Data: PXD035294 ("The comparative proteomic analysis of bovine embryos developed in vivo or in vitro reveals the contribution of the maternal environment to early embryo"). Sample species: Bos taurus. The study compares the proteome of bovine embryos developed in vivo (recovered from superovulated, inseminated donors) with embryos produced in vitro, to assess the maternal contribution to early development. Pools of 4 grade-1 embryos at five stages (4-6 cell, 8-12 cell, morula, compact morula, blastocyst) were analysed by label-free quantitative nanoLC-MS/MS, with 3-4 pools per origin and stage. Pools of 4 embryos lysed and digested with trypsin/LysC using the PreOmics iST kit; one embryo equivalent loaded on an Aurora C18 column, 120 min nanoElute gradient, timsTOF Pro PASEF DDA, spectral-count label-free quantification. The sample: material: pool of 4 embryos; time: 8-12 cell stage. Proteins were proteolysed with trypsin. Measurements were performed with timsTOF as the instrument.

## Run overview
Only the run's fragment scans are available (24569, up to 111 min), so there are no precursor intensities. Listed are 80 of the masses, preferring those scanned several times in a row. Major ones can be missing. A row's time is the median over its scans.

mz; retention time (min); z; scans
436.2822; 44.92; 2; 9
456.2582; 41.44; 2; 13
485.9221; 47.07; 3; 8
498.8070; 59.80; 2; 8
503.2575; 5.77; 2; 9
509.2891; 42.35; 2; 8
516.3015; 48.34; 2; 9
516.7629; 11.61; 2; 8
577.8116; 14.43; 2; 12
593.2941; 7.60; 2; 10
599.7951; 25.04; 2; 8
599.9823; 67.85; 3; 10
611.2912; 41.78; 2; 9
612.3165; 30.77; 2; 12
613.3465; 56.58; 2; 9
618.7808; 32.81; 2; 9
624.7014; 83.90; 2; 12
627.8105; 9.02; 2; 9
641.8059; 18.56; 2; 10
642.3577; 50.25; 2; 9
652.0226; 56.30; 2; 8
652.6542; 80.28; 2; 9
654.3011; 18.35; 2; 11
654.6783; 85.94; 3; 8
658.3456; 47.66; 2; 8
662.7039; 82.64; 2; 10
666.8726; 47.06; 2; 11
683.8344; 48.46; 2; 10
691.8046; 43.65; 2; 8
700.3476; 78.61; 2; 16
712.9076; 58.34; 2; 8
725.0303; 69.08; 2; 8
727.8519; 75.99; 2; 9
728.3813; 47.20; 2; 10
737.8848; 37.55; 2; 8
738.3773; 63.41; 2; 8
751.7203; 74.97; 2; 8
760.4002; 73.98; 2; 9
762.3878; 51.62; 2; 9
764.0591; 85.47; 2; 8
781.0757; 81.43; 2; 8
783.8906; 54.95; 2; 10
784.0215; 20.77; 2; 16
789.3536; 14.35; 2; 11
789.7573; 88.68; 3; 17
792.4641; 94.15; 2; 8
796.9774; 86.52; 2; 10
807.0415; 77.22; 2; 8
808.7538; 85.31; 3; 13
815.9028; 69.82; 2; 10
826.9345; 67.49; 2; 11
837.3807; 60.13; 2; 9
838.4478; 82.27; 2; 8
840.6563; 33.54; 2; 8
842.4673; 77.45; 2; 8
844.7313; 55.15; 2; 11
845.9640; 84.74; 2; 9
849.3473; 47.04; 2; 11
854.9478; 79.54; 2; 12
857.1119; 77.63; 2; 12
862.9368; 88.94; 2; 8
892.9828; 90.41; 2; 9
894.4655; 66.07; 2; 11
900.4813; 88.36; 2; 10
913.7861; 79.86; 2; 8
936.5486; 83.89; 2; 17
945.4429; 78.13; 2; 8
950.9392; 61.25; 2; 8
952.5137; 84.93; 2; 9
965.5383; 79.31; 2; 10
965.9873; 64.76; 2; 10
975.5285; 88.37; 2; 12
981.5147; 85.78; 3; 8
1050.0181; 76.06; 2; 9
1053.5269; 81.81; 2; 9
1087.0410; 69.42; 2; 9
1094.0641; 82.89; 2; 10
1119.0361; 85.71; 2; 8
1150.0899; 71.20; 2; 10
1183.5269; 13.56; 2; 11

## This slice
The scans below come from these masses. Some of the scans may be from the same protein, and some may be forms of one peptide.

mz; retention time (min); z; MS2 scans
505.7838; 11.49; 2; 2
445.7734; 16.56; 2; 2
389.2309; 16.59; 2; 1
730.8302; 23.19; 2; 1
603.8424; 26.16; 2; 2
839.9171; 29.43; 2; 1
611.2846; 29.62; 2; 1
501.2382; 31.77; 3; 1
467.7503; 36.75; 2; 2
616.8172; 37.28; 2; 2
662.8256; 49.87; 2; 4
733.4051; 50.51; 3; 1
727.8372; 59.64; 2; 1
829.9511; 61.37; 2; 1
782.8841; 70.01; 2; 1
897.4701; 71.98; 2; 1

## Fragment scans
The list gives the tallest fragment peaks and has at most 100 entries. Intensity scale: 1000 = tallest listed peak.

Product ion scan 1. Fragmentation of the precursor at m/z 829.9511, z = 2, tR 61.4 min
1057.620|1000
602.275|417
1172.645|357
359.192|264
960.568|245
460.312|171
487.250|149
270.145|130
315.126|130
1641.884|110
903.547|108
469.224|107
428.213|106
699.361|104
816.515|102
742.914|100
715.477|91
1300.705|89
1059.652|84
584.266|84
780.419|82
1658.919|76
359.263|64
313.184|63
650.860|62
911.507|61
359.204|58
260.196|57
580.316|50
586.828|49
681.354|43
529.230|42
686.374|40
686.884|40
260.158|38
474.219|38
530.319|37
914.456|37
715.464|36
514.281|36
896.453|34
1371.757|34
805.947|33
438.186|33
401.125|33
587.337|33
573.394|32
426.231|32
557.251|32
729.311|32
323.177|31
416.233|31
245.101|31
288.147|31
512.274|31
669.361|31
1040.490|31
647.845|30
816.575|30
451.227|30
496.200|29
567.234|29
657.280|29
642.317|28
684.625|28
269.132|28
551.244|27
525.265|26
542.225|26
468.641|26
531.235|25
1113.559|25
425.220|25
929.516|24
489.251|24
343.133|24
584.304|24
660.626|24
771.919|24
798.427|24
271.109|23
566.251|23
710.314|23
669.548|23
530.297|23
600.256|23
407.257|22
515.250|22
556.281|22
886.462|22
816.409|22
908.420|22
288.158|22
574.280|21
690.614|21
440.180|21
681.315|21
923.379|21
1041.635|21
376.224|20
Plausible peptides:
1. SSLAQDPGSTAALTVLK 0.99
Protein: MIT domain-containing protein 1 (MITD1, E1BGA2)
Fragment matches:
260.158 → a3
260.196 → y2
270.145 → b3-H2O
288.158 → b3
313.184 → int LAQ
315.126 → int AQD
359.192 → b4
359.263 → y3
428.213 → int LAQD
460.312 → y4
487.250 → b5
573.394 → y5
574.280 → a6
584.266 → b6-H2O
586.828 → y12++
602.275 → b6
650.860 → y13++
681.315 → b7-H2O
686.374 → y14++
742.914 → y15++
816.515 → y8
903.547 → y9
960.568 → y10
1057.620 → y11
1172.645 → y12
1300.705 → y13
1371.757 → y14

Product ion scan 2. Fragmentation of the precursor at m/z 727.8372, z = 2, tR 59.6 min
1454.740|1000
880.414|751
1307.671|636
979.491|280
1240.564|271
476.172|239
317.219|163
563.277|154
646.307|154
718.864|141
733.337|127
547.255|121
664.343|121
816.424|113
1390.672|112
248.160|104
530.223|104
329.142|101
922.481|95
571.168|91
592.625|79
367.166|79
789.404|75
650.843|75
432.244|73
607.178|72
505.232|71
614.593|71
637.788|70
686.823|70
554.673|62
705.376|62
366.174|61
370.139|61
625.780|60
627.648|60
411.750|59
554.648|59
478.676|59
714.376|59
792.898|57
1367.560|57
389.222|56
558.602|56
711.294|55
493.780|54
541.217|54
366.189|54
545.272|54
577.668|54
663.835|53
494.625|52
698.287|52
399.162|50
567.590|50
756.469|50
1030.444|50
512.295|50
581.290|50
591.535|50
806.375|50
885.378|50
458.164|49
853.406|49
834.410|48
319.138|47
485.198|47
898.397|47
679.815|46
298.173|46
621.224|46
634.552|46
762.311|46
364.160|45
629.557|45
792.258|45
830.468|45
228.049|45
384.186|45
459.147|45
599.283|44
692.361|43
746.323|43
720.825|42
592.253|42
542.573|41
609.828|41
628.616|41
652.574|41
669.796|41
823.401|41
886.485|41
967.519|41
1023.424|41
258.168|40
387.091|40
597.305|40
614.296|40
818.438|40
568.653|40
Plausible peptides:
1. VDNM[Oxidation]VGM[Oxidation]LMDGLK 0.75
2. VDNM[Oxidation]VGMLM[Oxidation]DGLK 0.20
Protein: Ectonucleotide pyrophosphatase/phosphodiesterase family member 1 (ENPP1, F1MNS5)
Fragment matches for the first candidate:
317.219 → y3
329.142 → b3
432.244 → y4
458.164 → b4-H2O
459.147 → b4-NH3
476.172 → b4
545.272 → y5-H2O
563.277 → y5
669.796 → y12-NH3++
806.375 → y7-NH3
816.424 → y8-CH4SO
823.401 → y7
880.414 → y8
979.491 → y9
1023.424 → b9
1240.564 → y11

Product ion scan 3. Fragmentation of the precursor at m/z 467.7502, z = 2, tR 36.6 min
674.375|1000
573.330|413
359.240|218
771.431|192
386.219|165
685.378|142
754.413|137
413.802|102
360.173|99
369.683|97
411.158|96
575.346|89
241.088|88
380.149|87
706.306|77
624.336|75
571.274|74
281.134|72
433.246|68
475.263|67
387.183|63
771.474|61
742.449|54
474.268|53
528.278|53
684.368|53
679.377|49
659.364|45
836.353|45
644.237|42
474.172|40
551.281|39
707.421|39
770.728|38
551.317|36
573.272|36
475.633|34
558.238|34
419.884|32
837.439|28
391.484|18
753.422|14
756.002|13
Plausible peptides:
1. YPTVDALR 0.99
Protein: Histone H1.8 (H1-8, Q3HNG7)
Fragment matches:
359.240 → y3
386.219 → y7++
387.183 → int TVDA
474.268 → y4
573.330 → y5
674.375 → y6
753.422 → y7-H2O
754.413 → y7-NH3
771.431 → y7

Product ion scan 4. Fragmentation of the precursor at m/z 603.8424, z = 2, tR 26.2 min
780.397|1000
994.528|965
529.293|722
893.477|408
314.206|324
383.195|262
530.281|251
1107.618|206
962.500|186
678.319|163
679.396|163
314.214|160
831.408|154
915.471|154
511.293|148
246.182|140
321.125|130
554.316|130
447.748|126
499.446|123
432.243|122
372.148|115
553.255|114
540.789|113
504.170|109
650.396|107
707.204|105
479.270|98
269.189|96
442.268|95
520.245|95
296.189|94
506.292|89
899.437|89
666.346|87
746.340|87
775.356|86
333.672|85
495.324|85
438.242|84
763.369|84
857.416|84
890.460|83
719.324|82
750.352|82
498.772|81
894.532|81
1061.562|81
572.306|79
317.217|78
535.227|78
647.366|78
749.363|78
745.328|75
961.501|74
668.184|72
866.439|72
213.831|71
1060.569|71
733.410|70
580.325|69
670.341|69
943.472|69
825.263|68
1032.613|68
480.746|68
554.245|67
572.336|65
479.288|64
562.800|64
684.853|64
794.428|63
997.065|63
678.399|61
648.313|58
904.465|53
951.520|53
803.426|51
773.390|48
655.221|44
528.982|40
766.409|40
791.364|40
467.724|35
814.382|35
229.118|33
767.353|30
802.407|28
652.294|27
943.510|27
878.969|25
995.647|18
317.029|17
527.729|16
Plausible peptides:
1. VLTLNHPDAVK 0.99
Protein: Geranylgeranyl pyrophosphate synthase (GGPS1, P56966)
Fragment matches:
246.182 → y2
314.206 → b3
317.217 → y3
432.243 → y4
438.242 → y8-H2O++
511.293 → y5-H2O
529.293 → y5
554.316 → y10++
650.396 → a6
666.346 → y6
678.399 → b6
763.369 → y7-NH3
780.397 → y7
890.460 → b8
893.477 → y8
943.510 → b9-H2O
961.501 → b9
994.528 → y9
1060.569 → b10
1107.618 → y10

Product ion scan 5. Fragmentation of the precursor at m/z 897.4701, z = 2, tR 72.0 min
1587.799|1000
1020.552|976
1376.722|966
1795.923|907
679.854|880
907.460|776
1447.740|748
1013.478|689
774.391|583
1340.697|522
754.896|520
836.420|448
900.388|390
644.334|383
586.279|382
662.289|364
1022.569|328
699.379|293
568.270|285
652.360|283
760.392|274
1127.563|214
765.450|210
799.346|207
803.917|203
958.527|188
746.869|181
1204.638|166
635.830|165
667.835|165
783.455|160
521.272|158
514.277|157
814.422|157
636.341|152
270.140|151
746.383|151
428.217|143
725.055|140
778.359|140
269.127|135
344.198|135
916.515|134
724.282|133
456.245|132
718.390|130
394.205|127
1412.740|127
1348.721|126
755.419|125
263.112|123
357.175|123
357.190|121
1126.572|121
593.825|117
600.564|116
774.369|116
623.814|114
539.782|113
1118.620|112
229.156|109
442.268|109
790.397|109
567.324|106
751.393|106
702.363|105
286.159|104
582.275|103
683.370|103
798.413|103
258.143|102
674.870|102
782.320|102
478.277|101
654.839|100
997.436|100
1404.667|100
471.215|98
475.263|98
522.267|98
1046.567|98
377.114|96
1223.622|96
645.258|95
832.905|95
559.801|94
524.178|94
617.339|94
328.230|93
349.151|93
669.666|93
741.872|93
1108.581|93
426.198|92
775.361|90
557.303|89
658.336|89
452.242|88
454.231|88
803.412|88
Plausible peptides:
1. DISQVGHVALPSTAAASLG 0.90
Protein: UPF0449 protein C19orf25 homolog (Q1LZF3)
Fragment matches:
258.143 → y3-H2O
357.175 → int PSTA
426.198 → b4-H2O
454.231 → b9++
593.825 → b12-H2O++
617.339 → y14-H2O++
644.334 → b13-H2O++
679.854 → b14-H2O++
751.393 → b16-NH3++
774.391 → y9
803.412 → b17++
836.420 → b8
907.460 → b9
958.527 → y11
1020.552 → b10
1204.638 → b12
1348.721 → a14
1376.722 → b14
1447.740 → b15
1587.799 → b17-H2O

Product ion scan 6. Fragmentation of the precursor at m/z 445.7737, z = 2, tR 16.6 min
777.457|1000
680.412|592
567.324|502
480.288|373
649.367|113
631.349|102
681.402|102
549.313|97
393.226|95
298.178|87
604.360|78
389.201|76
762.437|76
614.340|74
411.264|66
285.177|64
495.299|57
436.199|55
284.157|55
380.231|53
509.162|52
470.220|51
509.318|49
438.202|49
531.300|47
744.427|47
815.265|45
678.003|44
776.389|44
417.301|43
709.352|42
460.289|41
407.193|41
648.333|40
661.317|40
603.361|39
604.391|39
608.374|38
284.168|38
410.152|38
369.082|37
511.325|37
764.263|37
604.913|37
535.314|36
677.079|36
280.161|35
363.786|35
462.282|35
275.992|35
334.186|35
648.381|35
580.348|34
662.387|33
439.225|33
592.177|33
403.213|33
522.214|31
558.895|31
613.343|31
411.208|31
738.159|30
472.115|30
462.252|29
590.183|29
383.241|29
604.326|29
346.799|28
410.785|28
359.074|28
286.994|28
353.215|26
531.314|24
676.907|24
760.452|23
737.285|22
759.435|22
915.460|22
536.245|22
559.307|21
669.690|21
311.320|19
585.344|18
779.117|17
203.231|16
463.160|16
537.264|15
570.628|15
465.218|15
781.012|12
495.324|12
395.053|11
Plausible peptides:
1. IPLSPVHK 0.99
Protein: Ectonucleotide pyrophosphatase/phosphodiesterase family member 1 (ENPP1, F1MNS5)
Fragment matches:
284.157 → int SPV
284.168 → y2
334.186 → int PVH
380.231 → y7-H2O++
383.241 → y3
411.264 → b4
462.282 → y4-H2O
480.288 → y4
549.313 → y5-H2O
567.324 → y5
662.387 → y6-H2O
680.412 → y6
744.427 → b7
777.457 → y7

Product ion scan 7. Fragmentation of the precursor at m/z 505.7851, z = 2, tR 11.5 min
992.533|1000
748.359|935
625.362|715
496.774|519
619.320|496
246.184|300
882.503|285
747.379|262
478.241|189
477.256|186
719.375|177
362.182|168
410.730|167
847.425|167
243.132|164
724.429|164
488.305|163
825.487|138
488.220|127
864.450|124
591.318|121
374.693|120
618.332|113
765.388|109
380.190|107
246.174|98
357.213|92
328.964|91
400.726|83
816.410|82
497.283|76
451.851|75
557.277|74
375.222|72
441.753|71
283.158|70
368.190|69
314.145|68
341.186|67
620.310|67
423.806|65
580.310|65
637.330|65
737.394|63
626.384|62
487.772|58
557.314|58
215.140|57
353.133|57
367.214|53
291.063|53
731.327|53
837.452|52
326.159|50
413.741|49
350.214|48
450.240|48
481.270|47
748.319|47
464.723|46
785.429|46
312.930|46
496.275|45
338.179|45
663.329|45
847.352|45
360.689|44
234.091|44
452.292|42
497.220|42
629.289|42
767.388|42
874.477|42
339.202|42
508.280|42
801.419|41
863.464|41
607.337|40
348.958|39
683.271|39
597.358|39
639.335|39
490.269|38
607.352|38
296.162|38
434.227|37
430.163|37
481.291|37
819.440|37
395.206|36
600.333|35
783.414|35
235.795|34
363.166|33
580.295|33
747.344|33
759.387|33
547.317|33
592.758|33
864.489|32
Plausible peptides:
1. QGTVHLEVK 0.99
Protein: Mitochondrial import inner membrane translocase subunit Tim21 (TIMM21, Q3SZV6)
Fragment matches:
215.140 → int LE-CO
243.132 → int LE
246.184 → y2
338.179 → int TVH
350.214 → int VHL
357.213 → y3-H2O
362.182 → int HLE-H2O
368.190 → b4-H2O
375.222 → y3
380.190 → int HLE
441.753 → y8++
488.305 → y4
496.774 → p-H2O++
607.352 → y5-H2O
618.332 → b6-H2O
619.320 → b6-NH3
625.362 → y5
724.429 → y6
737.394 → a7
747.379 → b7-H2O
748.359 → b7-NH3
765.388 → b7
825.487 → y7
847.425 → b8-NH3
864.450 → b8
864.489 → y8-H2O
882.503 → y8

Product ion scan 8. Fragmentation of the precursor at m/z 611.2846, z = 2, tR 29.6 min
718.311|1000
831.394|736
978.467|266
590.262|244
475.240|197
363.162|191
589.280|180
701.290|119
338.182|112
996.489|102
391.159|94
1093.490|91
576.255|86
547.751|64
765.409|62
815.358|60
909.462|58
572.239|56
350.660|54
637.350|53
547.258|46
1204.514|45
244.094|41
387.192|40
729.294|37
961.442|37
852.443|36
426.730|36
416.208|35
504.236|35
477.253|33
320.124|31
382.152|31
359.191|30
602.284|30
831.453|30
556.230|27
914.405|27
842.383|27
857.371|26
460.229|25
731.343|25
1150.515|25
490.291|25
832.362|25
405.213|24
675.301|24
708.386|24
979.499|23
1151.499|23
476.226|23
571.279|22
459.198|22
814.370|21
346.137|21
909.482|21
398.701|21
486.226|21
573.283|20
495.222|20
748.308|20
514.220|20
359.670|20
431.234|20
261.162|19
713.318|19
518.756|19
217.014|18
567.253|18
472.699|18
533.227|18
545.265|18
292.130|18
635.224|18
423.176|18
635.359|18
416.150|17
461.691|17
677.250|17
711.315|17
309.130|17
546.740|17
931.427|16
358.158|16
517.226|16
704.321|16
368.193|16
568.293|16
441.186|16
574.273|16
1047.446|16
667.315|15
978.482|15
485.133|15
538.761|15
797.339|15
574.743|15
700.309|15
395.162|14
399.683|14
Plausible peptides:
1. AGDFLENHYR 0.99
Protein: Complement C3 (C3, Q2UVX4)
Fragment matches:
244.094 → b3
320.124 → int GDF
338.182 → y2
350.660 → y5-H2O++
359.670 → y5++
363.162 → a4
391.159 → b4
416.208 → y6++
475.240 → y3
486.226 → b5-H2O
504.236 → b5
547.258 → y8++
567.253 → y9-NH3++
589.280 → y4
602.284 → p-H2O++
700.309 → y5-H2O
701.290 → y5-NH3
814.370 → y6-NH3
831.394 → y6
961.442 → y7-NH3
978.482 → y7
1047.446 → b9
1093.490 → y8
1150.515 → y9

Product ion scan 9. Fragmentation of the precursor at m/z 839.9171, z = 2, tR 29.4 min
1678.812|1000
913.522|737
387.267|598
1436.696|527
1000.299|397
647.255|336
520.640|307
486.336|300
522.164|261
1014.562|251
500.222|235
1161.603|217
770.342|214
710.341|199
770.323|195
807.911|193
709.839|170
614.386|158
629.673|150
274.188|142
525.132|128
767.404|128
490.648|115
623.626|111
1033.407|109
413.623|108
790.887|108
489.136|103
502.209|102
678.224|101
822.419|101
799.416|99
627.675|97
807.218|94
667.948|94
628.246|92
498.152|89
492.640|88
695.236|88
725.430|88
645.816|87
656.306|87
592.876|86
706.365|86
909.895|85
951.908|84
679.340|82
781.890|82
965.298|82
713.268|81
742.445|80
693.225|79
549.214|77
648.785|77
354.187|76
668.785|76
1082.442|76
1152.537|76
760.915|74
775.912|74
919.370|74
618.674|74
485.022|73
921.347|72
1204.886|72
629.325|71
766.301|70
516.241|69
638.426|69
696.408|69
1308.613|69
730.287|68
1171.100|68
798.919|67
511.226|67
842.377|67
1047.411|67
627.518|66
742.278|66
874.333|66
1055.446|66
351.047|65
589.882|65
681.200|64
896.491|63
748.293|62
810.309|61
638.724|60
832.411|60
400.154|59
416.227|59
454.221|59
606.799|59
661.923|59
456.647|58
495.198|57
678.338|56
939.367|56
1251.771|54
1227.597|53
Plausible peptides:
1. EIQM[Oxidation]M[Oxidation]TGNQQVLVR 0.99
Protein: NADP-retinol dehydrogenase (RDH11, A0AAA9T8I6)
Fragment matches:
274.188 → y2
387.267 → y3
486.336 → y4
500.222 → b4-H2O
614.386 → y5
645.816 → y11-H2O++
647.255 → b5-H2O
709.839 → y12-H2O++
710.341 → y12-NH3++
725.430 → y6-NH3
742.445 → y6
748.293 → b6-H2O
766.301 → b6
807.911 → p-CH4SO++
896.491 → y8-NH3
913.522 → y8
919.370 → b8-H2O
1014.562 → y9
1047.411 → b9-H2O
1161.603 → y10
1308.613 → y11
1436.696 → y12
1678.812 → p

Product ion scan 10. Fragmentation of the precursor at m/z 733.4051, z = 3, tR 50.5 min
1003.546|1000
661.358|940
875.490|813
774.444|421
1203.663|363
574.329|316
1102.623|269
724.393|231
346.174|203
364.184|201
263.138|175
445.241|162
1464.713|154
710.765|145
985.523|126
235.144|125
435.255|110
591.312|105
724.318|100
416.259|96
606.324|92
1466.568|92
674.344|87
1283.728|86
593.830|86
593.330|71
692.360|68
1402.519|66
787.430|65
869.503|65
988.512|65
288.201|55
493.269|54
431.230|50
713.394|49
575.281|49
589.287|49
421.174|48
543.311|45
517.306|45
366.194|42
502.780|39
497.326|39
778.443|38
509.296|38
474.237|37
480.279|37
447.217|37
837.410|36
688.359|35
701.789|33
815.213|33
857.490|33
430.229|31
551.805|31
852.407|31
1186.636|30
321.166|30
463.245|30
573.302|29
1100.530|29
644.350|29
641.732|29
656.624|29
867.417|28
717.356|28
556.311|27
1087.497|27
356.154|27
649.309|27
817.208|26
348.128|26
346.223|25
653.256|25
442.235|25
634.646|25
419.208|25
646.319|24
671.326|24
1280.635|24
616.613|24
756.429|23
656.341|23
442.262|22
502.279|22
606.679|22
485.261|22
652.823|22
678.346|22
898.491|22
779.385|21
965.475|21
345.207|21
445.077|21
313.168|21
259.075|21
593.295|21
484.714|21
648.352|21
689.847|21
Plausible peptides: not identified
Seems to contain ions of: YVTVQTISGTGALR, charge 2, m/z 733.40; its peaks: b2 263.138, y2 288.201, b3 364.184, y4 416.259, y5 517.306, y6 574.329, b5 591.312, y7 661.358, b6 692.360, y8 774.444, y9 875.490, y10 1003.546, y11 1102.623, y12 1203.663

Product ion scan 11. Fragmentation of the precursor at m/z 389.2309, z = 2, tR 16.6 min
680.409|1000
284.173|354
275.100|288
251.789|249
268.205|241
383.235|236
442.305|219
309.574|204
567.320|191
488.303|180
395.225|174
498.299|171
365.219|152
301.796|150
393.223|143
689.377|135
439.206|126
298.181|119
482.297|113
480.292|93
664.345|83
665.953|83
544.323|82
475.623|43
Relative to scan 6, this peptide measures about 113.09 Da lighter. Recurring here: that scan's y2, y3, y4, y5 and y6. Moved by the same mass: scan 6's b4 to 298.181 (b3 here).
Plausible peptides:
1. PLSPVHK 0.98
Protein: Ectonucleotide pyrophosphatase/phosphodiesterase family member 1 (ENPP1, F1MNS5)
Fragment matches:
284.173 → y2
298.181 → b3
383.235 → y3
395.225 → b4
480.292 → y4
567.320 → y5
680.409 → y6

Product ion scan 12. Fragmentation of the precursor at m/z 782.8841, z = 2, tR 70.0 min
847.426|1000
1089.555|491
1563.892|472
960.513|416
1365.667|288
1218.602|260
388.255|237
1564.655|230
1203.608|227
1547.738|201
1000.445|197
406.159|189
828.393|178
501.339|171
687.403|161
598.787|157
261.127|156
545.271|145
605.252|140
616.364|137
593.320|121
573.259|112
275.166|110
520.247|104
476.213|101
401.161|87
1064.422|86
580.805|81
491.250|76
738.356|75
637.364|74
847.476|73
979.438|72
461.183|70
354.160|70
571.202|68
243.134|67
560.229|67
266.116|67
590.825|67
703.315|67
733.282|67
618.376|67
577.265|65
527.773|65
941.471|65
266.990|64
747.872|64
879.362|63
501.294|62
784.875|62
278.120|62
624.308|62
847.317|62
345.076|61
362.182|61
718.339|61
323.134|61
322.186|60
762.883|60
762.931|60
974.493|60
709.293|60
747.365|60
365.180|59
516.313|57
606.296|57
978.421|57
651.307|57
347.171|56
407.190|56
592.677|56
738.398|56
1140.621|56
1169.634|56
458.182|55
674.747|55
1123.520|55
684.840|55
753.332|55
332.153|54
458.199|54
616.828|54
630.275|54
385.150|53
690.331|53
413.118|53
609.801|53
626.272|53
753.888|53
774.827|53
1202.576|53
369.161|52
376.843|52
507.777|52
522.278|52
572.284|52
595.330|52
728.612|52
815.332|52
Plausible peptides:
1. AQFEELC[Carbamidomethyl]ADLLQK 0.99
Protein: Heat shock protein 105 kDa (HSPH1, Q0IIM3)
Fragment matches:
275.166 → y2
347.171 → b3
388.255 → y3
406.159 → int FEE
458.199 → b4-H2O
476.213 → b4
501.339 → y4
605.252 → b5
609.801 → y10++
616.364 → y5
687.403 → y6
718.339 → b6
738.356 → y12-H2O++
747.365 → y12++
747.872 → y12++ isotope
847.426 → y7
960.513 → y8
1064.422 → b9
1089.555 → y9
1218.602 → y10
1365.667 → y11

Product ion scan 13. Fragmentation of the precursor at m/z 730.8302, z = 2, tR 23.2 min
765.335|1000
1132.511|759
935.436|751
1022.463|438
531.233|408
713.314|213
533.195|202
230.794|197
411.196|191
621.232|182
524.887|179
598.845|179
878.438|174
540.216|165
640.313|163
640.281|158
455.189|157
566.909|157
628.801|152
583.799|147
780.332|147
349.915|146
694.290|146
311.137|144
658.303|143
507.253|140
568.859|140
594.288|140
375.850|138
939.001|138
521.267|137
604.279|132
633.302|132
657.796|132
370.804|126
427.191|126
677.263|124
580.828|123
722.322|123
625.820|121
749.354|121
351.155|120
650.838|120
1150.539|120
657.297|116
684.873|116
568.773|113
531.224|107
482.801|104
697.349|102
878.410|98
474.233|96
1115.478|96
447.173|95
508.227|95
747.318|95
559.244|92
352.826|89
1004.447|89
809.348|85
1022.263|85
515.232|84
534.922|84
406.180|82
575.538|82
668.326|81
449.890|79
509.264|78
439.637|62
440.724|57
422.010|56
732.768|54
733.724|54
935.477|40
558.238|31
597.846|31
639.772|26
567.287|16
Plausible peptides:
1. FYQSGLAYC[Carbamidomethyl]HSK 0.99
Protein: NADP-retinol dehydrogenase (RDH11, A0AAA9T8I6)
Fragment matches:
311.137 → b2
411.196 → a3
508.227 → b4-H2O
531.233 → y4
657.297 → y11++
657.796 → y11++ isotope
658.303 → y11++ 2nd isotope
677.263 → y5-NH3
694.290 → y5
722.322 → p-NH3++
747.318 → y6-H2O
749.354 → b7-H2O
765.335 → y6
878.410 → y7
935.436 → y8
1004.447 → y9-H2O
1022.463 → y9
1132.511 → y10-H2O
1150.539 → y10

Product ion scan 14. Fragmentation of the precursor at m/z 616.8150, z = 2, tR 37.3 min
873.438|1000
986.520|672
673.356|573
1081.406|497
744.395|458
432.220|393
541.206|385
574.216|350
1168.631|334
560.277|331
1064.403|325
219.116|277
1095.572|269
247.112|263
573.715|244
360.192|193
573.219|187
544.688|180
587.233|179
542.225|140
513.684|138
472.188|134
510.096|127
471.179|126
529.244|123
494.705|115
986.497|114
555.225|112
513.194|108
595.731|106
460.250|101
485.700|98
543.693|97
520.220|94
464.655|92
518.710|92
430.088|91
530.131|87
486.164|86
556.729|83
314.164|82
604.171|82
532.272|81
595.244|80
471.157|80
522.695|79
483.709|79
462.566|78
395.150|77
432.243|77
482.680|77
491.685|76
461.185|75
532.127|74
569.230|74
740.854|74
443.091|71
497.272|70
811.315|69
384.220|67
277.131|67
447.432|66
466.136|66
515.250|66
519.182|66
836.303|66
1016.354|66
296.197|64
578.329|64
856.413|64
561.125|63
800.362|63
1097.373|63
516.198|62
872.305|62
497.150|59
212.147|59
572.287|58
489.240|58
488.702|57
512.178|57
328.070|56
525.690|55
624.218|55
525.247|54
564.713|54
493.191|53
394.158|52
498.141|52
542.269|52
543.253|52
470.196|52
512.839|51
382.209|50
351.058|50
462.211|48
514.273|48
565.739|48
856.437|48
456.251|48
Plausible peptides:
1. M[Oxidation]VLEALQAGER 0.99
Protein: Histone H1.8 (H1-8, Q3HNG7)
Fragment matches:
219.116 → a2
247.112 → b2
296.197 → b3-CH4SO
360.192 → b3
384.220 → int ALQA
432.220 → y4
489.240 → b4
542.269 → b5-H2O
543.253 → y5-NH3
560.277 → b5
673.356 → b6
744.395 → y7
856.413 → y8-NH3
873.438 → y8
986.520 → y9

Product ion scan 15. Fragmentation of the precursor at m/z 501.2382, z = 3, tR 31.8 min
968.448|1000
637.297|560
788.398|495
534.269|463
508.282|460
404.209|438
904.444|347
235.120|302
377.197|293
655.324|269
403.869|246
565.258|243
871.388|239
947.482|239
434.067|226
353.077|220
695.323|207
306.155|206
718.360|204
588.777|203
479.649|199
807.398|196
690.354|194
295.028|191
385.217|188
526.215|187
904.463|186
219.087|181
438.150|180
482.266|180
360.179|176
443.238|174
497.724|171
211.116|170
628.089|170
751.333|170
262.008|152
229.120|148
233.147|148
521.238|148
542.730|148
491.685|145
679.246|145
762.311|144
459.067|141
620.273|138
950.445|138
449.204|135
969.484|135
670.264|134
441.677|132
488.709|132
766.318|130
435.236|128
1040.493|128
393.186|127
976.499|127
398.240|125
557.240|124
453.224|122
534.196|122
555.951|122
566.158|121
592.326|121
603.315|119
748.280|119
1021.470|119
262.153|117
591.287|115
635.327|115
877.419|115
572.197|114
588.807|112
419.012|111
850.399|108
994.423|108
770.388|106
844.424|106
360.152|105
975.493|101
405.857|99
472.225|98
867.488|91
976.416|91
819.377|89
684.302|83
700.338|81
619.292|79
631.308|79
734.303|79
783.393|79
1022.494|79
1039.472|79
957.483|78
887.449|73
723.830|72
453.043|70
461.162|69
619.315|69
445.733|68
Plausible peptides:
1. IDPHAPSEM[Oxidation]LYGR 0.99
Protein: Glutathione S-transferase LANCL1 (LANCL1, F1MVX2)
Fragment matches:
229.120 → b2
306.155 → int PHA
393.186 → int HAPS
488.709 → b9-H2O++
497.724 → b9++
508.282 → y4
534.269 → b5
588.777 → y10++
631.308 → b6
637.297 → y11++
655.324 → y5
690.354 → a7
700.338 → b7-H2O
718.360 → b7
807.398 → y7-CH4SO
871.388 → y7
904.444 → y8-CH4SO
950.445 → y8-H2O
968.448 → y8
975.493 → y9-CH4SO
976.416 → b9-H2O
994.423 → b9
1021.470 → y9-H2O
1039.472 → y9

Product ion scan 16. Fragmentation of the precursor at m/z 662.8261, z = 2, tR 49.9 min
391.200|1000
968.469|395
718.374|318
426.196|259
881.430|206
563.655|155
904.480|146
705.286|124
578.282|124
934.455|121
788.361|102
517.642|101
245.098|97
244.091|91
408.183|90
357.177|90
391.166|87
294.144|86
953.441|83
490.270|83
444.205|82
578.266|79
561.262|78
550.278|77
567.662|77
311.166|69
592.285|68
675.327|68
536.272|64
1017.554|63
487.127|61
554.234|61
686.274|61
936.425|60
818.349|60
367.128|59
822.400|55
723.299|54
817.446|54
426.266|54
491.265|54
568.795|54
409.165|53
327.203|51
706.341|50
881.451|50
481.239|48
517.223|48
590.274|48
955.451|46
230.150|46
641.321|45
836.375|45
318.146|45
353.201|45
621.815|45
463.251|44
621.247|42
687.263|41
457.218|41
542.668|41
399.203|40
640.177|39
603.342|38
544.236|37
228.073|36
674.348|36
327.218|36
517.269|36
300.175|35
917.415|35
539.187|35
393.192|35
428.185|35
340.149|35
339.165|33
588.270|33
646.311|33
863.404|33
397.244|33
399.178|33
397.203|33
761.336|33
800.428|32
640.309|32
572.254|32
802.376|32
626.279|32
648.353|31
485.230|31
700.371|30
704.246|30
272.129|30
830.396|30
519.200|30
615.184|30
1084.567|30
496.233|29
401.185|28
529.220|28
Plausible peptides:
1. ENLSYDLVPM[Oxidation]K 0.99
Protein: Heat shock protein 105 kDa (HSPH1, Q0IIM3)
Fragment matches:
230.150 → y2-CH4SO
244.091 → b2
294.144 → y2
327.203 → y3-CH4SO
339.165 → b3-H2O
340.149 → b3-NH3
357.177 → b3
391.200 → y3
426.196 → b4-H2O
426.266 → y4-CH4SO
444.205 → b4
490.270 → y4
603.342 → y5
700.371 → y6-H2O
705.286 → b6-NH3
718.374 → y6
818.349 → b7-NH3
881.451 → y7
917.415 → b8-NH3
934.455 → b8
968.469 → y8
1017.554 → y9-CH4SO

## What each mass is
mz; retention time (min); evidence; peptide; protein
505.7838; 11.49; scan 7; QGTVHLEVK; TIMM21
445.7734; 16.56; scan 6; IPLSPVHK; ENPP1
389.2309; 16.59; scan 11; PLSPVHK; ENPP1
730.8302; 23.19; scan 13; FYQSGLAYC[Carbamidomethyl]HSK; RDH11
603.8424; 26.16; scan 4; VLTLNHPDAVK; GGPS1
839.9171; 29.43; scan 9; EIQM[Oxidation]M[Oxidation]TGNQQVLVR; RDH11
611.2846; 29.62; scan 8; AGDFLENHYR; C3
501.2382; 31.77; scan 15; IDPHAPSEM[Oxidation]LYGR; LANCL1
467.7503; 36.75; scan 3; YPTVDALR; H1-8
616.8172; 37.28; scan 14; M[Oxidation]VLEALQAGER; H1-8
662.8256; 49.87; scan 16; ENLSYDLVPM[Oxidation]K; HSPH1
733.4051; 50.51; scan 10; unknown; -
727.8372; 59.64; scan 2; VDNM[Oxidation]VGM[Oxidation]LMDGLK (site uncertain); ENPP1
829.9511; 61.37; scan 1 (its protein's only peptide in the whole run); SSLAQDPGSTAALTVLK; MITD1 (rests on one peptide)
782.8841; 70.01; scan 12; AQFEELC[Carbamidomethyl]ADLLQK; HSPH1
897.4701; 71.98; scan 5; DISQVGHVALPSTAAASLG; UPF0449 protein C19orf25 homolog (Q1LZF3)

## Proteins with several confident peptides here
- Scans 2, 6 and 11: 3 peptides of Ectonucleotide pyrophosphatase/phosphodiesterase family member 1 (ENPP1, F1MNS5). These scans cover residues 396-408 and 717-724 of its 924 residues.
- Scans 3 and 14: 2 peptides of Histone H1.8 (H1-8, Q3HNG7). These scans cover residues 59-69 and 86-93 of its 343 residues.
- Scans 9 and 13: 2 peptides of NADP-retinol dehydrogenase (RDH11, A0AAA9T8I6). These scans cover residues 201-214 and 312-323 of its 459 residues.
- Scans 12 and 16: 2 peptides of Heat shock protein 105 kDa (HSPH1, Q0IIM3). These scans cover residues 85-95 and 304-316 of its 859 residues.